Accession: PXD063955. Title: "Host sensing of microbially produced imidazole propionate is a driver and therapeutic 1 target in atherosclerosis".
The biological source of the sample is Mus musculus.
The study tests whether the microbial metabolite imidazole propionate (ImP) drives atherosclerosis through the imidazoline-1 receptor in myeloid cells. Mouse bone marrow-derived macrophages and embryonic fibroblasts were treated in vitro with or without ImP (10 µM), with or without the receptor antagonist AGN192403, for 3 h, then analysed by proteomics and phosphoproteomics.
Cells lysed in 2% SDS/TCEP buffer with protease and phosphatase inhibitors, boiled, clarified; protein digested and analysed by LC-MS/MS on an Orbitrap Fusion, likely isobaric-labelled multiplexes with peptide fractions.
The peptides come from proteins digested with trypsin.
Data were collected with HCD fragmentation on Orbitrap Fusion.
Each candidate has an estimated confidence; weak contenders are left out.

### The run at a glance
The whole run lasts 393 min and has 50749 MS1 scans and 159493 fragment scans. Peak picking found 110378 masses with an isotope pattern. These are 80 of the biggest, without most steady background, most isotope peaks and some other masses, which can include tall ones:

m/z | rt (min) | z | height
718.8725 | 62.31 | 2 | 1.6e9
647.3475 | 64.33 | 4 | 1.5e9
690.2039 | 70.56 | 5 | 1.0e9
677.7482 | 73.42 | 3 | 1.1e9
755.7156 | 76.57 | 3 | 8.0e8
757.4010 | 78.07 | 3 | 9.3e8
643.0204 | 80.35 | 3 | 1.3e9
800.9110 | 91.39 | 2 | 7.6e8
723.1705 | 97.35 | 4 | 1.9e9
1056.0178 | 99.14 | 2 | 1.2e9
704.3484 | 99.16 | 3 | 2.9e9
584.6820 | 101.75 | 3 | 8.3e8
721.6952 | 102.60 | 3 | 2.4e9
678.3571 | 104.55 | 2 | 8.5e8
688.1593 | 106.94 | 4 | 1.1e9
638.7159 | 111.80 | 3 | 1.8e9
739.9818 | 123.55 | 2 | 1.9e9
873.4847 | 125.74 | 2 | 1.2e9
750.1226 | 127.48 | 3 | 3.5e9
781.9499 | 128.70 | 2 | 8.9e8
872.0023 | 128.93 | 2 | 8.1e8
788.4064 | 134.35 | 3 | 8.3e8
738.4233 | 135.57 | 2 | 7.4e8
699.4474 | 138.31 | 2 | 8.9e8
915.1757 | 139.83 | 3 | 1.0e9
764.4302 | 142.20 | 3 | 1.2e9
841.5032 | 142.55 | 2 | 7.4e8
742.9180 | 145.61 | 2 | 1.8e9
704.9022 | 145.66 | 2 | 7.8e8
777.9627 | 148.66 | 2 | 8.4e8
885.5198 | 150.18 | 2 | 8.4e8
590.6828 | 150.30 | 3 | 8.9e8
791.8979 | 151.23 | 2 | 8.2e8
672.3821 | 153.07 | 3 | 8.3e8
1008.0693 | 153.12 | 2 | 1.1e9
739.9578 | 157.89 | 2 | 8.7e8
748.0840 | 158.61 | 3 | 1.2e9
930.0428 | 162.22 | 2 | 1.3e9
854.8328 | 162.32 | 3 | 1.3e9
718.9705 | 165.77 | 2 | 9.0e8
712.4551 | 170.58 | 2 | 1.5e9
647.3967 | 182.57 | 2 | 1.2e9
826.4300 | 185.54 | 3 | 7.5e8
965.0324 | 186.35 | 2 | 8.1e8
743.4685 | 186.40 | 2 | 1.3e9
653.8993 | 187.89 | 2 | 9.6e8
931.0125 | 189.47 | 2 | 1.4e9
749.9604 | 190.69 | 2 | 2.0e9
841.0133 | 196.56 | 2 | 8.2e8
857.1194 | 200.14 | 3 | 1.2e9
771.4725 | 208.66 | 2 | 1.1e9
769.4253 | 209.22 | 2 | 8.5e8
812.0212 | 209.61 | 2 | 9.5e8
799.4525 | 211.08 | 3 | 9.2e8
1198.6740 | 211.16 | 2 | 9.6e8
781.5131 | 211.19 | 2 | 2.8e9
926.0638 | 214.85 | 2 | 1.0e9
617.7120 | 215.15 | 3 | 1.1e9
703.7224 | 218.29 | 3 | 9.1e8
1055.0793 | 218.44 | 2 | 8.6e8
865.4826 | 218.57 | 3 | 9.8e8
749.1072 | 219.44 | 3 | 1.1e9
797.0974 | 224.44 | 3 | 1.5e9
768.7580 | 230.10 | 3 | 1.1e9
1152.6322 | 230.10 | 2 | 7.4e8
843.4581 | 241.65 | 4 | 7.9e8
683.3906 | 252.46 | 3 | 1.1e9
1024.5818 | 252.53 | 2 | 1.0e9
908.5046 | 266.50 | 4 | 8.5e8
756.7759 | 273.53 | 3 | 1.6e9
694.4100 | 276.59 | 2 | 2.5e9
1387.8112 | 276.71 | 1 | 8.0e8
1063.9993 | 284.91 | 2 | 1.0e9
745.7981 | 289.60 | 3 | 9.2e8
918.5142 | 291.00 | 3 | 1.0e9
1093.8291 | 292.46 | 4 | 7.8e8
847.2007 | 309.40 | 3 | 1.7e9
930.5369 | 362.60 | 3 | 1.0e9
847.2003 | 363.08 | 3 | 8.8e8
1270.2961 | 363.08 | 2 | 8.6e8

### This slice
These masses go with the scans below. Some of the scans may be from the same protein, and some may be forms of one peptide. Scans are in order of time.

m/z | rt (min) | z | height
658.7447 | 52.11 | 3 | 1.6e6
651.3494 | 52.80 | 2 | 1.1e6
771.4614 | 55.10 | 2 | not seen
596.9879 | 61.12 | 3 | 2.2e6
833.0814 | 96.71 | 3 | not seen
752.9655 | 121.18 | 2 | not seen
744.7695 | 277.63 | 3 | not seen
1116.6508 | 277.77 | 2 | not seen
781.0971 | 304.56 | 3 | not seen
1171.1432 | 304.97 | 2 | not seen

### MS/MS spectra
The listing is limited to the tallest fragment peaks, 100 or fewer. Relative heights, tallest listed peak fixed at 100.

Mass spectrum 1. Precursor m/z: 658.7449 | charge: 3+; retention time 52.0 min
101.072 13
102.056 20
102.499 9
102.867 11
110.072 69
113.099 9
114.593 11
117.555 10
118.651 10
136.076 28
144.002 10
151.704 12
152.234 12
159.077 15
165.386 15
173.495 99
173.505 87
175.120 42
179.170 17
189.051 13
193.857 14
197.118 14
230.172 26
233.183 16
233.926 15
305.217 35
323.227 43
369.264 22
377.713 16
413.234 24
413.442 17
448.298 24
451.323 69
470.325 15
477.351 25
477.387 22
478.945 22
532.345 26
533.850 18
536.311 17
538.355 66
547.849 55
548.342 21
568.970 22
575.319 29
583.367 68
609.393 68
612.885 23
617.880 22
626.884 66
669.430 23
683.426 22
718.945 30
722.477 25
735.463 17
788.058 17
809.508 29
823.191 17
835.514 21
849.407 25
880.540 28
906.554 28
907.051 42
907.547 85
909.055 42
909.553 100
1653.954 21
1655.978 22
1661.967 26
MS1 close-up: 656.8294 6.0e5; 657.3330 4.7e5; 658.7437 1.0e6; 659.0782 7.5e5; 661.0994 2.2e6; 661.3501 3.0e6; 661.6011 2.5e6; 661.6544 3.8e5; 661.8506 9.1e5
Peak identities:
101.072,Imm-Q
305.217,cleaved tag
369.264,b1^2+
448.298,b3^2+
451.323,y1
538.355,y2
547.849,b5^2+
583.367,b6^2+
609.393,y3
617.880,b7-18^2+
626.884,b7^2+
683.426,b8^2+
718.945,b9^2+
722.477,y4
809.508,y5
880.540,y6
Leading candidate: (tmtpro)-K(tmtpro)ASAQASLASK(tmtpro)
Assignment confidence: 0.99
From: Pericentriolar material 1 protein (Pcm1, Q9R0L6)

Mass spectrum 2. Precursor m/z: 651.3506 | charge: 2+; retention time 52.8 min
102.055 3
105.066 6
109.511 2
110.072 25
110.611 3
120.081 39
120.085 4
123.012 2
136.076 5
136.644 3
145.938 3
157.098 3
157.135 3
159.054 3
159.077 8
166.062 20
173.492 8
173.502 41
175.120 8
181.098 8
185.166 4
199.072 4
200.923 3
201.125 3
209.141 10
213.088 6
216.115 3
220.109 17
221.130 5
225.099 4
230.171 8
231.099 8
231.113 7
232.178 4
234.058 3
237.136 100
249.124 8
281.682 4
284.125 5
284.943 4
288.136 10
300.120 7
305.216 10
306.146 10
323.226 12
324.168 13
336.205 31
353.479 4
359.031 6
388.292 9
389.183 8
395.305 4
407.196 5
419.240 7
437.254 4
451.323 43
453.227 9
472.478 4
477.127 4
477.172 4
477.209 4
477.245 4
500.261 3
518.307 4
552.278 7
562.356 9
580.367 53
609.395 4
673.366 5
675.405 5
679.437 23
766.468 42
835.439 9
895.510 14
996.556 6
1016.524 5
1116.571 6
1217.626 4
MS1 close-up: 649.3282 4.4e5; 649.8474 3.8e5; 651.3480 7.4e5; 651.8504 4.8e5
Peak identities:
102.055,Imm-E
120.081,Imm-F
159.077,b2
288.136,b3-18
305.216,cleaved tag
306.146,b3
389.183,b4-18
407.196,b4
451.323,y1
562.356,y2-18
580.367,y2
679.437,y3
766.468,y4
895.510,y5
996.556,y6
Leading candidate: TGFTESVEK(tmtpro)
Assignment confidence: 0.99
From: Pericentriolar material 1 protein (Pcm1, Q9R0L6)

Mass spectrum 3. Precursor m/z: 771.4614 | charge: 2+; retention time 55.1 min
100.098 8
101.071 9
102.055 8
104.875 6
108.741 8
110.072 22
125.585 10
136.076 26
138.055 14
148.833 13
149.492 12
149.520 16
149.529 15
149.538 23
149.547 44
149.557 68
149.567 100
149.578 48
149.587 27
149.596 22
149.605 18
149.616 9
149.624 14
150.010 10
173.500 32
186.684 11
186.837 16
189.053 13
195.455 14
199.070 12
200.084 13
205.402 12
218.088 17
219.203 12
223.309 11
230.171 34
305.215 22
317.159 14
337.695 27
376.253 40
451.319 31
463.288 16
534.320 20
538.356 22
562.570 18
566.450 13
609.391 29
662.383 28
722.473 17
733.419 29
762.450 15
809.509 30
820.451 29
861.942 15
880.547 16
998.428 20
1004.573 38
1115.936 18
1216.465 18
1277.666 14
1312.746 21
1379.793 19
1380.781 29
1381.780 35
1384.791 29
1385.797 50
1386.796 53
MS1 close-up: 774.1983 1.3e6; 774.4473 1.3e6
Relative to scan 1, this peptide measures about 432.30 Da lighter. Recurring here: scan 1's y1, y2, y3, y4, y5 and y6.
Peak identities:
101.071,Imm-Q
305.215,cleaved tag
376.253,b1
451.319,y1
463.288,b2
534.320,b3
538.356,y2
609.391,y3
662.383,b4
722.473,y4
733.419,b5
762.450,precursor-18^2+
809.509,y5
820.451,b6
880.547,y6
1004.573,b8
Leading candidate: (tmtpro)-ASAQASLASK(tmtpro)
Assignment confidence: 0.99
From: Pericentriolar material 1 protein (Pcm1, Q9R0L6)

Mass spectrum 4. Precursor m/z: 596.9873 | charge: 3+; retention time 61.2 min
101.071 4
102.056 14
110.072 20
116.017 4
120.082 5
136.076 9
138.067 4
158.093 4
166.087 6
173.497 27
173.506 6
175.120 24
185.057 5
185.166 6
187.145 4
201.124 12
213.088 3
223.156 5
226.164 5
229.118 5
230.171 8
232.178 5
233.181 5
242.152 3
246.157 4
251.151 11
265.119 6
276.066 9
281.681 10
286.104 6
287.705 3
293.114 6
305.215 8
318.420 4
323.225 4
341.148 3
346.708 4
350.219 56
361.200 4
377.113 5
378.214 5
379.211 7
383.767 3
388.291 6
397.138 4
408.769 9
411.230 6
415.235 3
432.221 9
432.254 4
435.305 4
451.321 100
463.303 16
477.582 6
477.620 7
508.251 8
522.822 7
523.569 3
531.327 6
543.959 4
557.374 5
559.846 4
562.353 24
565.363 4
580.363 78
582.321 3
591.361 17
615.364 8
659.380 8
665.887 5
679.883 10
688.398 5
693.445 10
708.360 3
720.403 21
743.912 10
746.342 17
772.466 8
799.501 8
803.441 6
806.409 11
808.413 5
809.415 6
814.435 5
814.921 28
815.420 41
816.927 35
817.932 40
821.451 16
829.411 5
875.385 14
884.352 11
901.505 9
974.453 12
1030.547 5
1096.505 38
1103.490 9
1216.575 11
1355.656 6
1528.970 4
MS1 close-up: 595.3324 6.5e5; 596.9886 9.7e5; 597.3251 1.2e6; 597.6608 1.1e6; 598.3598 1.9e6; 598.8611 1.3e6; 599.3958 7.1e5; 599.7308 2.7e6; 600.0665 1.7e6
Peak identities:
101.071,Imm-Q
102.056,Imm-E
110.072,Imm-H
185.166,a2
226.164,y1^2+
281.681,y2-18^2+
305.215,cleaved tag
350.219,b3
377.113,int TC(cam)D
379.211,int HLQ
411.230,b7^2+
435.305,a4
451.321,y1
463.303,b4
508.251,int HLQE
562.353,y2-18
580.363,y2
591.361,b5
693.445,y3
720.403,b6
803.441,b7-18
821.451,b7
1096.505,b9
Leading candidate: IVHLQETC(cam)DLEK(tmtpro)
Assignment confidence: 0.99
From: Neurolysin, mitochondrial (Nln, Q91YP2)

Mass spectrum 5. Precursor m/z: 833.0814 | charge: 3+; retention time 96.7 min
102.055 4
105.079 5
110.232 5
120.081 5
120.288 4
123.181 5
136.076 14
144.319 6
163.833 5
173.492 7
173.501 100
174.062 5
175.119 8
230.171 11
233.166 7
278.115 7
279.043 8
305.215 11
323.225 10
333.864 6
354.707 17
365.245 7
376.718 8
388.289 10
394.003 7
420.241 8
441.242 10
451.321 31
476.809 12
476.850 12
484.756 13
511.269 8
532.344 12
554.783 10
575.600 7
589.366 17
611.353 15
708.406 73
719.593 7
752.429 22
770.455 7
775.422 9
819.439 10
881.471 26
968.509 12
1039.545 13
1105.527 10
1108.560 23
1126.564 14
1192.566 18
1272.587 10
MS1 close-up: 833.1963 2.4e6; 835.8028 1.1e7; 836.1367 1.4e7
Peak identities:
102.055,Imm-E
136.076,Imm-Y
305.215,cleaved tag
354.707,y3^2+
451.321,y1
532.344,b2
589.366,b3
611.353,y2
708.406,y3
752.429,b4
819.439,y4-18
881.471,b5
968.509,b6
1039.545,b7
1108.560,b8-18
1126.564,b8
1272.587,y8
Leading candidate: (tmtpro)-NIGYESASVSSTC(cam)EPC(cam)K(tmtpro)
Assignment confidence: 0.99
From: Pericentriolar material 1 protein (Pcm1, Q9R0L6)

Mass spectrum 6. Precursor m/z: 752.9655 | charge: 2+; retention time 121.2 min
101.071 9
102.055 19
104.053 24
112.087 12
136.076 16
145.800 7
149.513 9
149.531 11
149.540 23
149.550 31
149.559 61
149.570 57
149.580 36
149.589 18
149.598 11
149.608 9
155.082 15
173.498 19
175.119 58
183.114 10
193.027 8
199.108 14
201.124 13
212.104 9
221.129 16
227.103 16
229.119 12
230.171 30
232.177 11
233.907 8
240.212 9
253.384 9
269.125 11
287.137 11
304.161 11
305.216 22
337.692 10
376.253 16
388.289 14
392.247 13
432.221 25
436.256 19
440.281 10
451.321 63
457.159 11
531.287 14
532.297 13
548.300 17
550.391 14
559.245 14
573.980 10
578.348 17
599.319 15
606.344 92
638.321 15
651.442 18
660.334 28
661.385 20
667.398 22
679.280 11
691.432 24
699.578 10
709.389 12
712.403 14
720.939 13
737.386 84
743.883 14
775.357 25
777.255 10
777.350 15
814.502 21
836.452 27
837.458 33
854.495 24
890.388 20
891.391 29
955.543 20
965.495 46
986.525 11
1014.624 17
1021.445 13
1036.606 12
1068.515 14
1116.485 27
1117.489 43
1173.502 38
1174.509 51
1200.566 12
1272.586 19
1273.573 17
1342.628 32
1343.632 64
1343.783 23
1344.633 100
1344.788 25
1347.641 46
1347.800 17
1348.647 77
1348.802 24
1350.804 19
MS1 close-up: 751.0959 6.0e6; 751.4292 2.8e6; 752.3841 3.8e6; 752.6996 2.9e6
Peak identities:
136.076,Imm-Y
305.216,cleaved tag
392.247,b1
451.321,y1
550.391,y2
578.348,b3
651.442,y3
691.432,b4
814.502,y4
854.495,b5
955.543,b6
1014.624,y6
1036.606,b7-18
Leading candidate: (tmtpro)-SVSLYTVK(tmtpro)
Assignment confidence: 0.90
From: Neurolysin, mitochondrial (Nln, Q91YP2)

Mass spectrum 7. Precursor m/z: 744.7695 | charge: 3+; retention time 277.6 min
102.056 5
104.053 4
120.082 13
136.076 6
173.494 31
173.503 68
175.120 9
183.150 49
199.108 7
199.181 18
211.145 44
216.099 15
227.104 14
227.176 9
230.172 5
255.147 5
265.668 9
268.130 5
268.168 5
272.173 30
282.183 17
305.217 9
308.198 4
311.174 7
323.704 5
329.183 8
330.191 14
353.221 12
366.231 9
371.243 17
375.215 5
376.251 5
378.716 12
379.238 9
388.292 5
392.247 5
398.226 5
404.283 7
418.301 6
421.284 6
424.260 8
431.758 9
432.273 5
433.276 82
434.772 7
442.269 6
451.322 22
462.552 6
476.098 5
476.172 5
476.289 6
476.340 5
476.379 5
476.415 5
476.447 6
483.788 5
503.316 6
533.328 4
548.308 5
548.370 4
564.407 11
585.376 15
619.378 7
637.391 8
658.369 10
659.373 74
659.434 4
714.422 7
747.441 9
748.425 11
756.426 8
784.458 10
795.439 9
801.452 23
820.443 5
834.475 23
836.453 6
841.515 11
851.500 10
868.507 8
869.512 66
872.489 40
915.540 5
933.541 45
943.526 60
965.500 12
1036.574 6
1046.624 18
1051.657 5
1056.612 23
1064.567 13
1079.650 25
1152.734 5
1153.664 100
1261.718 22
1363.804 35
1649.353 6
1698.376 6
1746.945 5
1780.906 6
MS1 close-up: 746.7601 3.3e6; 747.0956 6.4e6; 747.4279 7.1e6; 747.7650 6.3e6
Peak identities:
102.056,Imm-E
175.120,y1
183.150,int PL-28
199.108,int PE-28
211.145,int PL
227.104,int PE
255.147,y2-17
272.173,y2
282.183,int PLA
305.217,cleaved tag
308.198,int PLP
353.221,int PLAA
371.243,y3
421.284,int PLPL
433.276,b1
585.376,y5
659.373,b3
714.422,y6
756.426,b4
801.452,y7
841.515,a5
851.500,b5-18
869.512,b5
872.489,y8
943.526,y9
1051.657,a7
1056.612,y10
1079.650,b7
1153.664,y11
1363.804,y13
Leading candidate: (tmtpro)-QPEPLPLPLAASETLVPR
Assignment confidence: 0.99
From: Pericentriolar material 1 protein (Pcm1, Q9R0L6)

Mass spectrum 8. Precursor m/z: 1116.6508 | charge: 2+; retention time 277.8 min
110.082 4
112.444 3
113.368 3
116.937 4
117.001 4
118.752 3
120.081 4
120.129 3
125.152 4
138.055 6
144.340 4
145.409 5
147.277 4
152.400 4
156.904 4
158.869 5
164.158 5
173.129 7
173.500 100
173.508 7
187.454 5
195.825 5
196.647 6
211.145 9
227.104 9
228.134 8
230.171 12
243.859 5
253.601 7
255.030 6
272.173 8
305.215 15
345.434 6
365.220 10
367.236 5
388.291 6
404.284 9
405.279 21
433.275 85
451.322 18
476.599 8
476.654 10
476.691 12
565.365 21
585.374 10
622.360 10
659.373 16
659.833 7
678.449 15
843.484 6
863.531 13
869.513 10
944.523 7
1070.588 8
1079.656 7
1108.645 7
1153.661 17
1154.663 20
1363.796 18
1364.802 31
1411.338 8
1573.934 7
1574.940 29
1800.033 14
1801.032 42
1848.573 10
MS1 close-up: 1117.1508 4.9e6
The same neutral mass as scan 7, at another charge and at about the same time. Recurring here: that scan's b1, b3, b5, b7, y2, y5, y11 and y13.
Peak identities:
272.173,y2
305.215,cleaved tag
405.279,a1
433.275,b1
585.374,y5
659.373,b3
843.484,y16-17^2+
869.513,b5
1079.656,b7
1153.661,y11
1154.663,y11 isotope
1363.796,y13
1573.934,y15
1800.033,y17
Leading candidate: (tmtpro)-QPEPLPLPLAASETLVPR
Assignment confidence: 0.90
From: Pericentriolar material 1 protein (Pcm1, Q9R0L6)

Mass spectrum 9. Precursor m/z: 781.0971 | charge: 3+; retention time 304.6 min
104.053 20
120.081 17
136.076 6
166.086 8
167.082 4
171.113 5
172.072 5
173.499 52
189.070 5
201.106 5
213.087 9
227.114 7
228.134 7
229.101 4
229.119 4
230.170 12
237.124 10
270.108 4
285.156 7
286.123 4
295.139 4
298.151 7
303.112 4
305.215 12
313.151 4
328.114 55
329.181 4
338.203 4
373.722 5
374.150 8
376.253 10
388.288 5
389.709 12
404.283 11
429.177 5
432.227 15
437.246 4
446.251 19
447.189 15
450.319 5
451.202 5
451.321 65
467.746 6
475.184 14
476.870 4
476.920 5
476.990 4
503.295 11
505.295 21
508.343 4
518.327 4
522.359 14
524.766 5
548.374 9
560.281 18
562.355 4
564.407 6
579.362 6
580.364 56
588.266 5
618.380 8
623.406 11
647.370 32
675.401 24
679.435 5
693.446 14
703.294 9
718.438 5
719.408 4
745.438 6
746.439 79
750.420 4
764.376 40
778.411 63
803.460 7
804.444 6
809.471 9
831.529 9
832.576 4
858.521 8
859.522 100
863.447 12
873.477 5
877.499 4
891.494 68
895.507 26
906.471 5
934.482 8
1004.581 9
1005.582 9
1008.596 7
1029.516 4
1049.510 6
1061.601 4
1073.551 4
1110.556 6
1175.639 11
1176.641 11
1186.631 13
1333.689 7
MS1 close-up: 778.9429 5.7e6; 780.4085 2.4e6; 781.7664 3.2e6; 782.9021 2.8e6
Peak identities:
120.081,Imm-F
305.215,cleaved tag
328.114,int PDD
376.253,b1
451.321,y1
475.184,int PDDF
505.295,b2
562.355,y2-18
580.364,y2
588.266,int PDDFI
618.380,b3
675.401,b4
693.446,y3
703.294,int PDDFID
746.439,b5
831.529,a6
859.522,b6
877.499,y5-18
895.507,y5
1008.596,y6
1186.631,b9
1333.689,b10
Leading candidate: (tmtpro)-AELGALPDDFIDSLEK(tmtpro)
Assignment confidence: 0.99
From: Neurolysin, mitochondrial (Nln, Q91YP2)

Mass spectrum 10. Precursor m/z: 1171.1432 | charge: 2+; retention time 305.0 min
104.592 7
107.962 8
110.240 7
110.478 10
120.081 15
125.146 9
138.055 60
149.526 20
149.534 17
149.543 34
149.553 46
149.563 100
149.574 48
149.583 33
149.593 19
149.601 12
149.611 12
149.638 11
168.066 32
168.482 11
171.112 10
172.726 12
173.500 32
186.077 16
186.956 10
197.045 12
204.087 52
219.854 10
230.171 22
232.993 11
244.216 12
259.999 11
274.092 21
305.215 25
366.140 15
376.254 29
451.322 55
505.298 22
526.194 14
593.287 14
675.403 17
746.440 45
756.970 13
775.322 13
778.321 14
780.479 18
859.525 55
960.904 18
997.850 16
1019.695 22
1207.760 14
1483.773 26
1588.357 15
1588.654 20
Same neutral mass as scan 9, in a different charge state and at about the same time. Shared peaks include that scan's b1, b2, b4, b5, b6 and y1.
Peak identities:
120.081,Imm-F
305.215,cleaved tag
376.254,b1
451.322,y1
505.298,b2
675.403,b4
746.440,b5
780.479,y4
859.525,b6
Leading candidate: (tmtpro)-AELGALPDDFIDSLEK(tmtpro)
Assignment confidence: 0.90
From: Neurolysin, mitochondrial (Nln, Q91YP2)

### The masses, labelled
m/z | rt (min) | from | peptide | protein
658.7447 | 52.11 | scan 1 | (tmtpro)-K(tmtpro)ASAQASLASK(tmtpro) | Pcm1
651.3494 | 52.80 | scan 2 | TGFTESVEK(tmtpro) | Pcm1
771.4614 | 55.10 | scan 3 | (tmtpro)-ASAQASLASK(tmtpro) | Pcm1
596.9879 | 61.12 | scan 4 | IVHLQETC(cam)DLEK(tmtpro) | Nln
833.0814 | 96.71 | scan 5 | (tmtpro)-NIGYESASVSSTC(cam)EPC(cam)K(tmtpro) | Pcm1
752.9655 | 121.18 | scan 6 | (tmtpro)-SVSLYTVK(tmtpro) | Nln
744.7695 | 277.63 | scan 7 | (tmtpro)-QPEPLPLPLAASETLVPR | Pcm1
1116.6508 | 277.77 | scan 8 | (tmtpro)-QPEPLPLPLAASETLVPR | Pcm1
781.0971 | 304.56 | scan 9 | (tmtpro)-AELGALPDDFIDSLEK(tmtpro) | Nln
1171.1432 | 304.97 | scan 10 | (tmtpro)-AELGALPDDFIDSLEK(tmtpro) | Nln

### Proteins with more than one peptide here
- Scans 1, 2, 3, 5, 7 and 8: 5 peptides of Pericentriolar material 1 protein (Pcm1, Q9R0L6). These scans cover residues 1223-1231, 1278-1288, 1310-1326 and 1901-1918 of its 2025 residues.
- Scans 4, 6, 9 and 10: 3 peptides of Neurolysin, mitochondrial (Nln, Q91YP2). These scans cover residues 146-157, 218-233 and 417-424 of its 704 residues.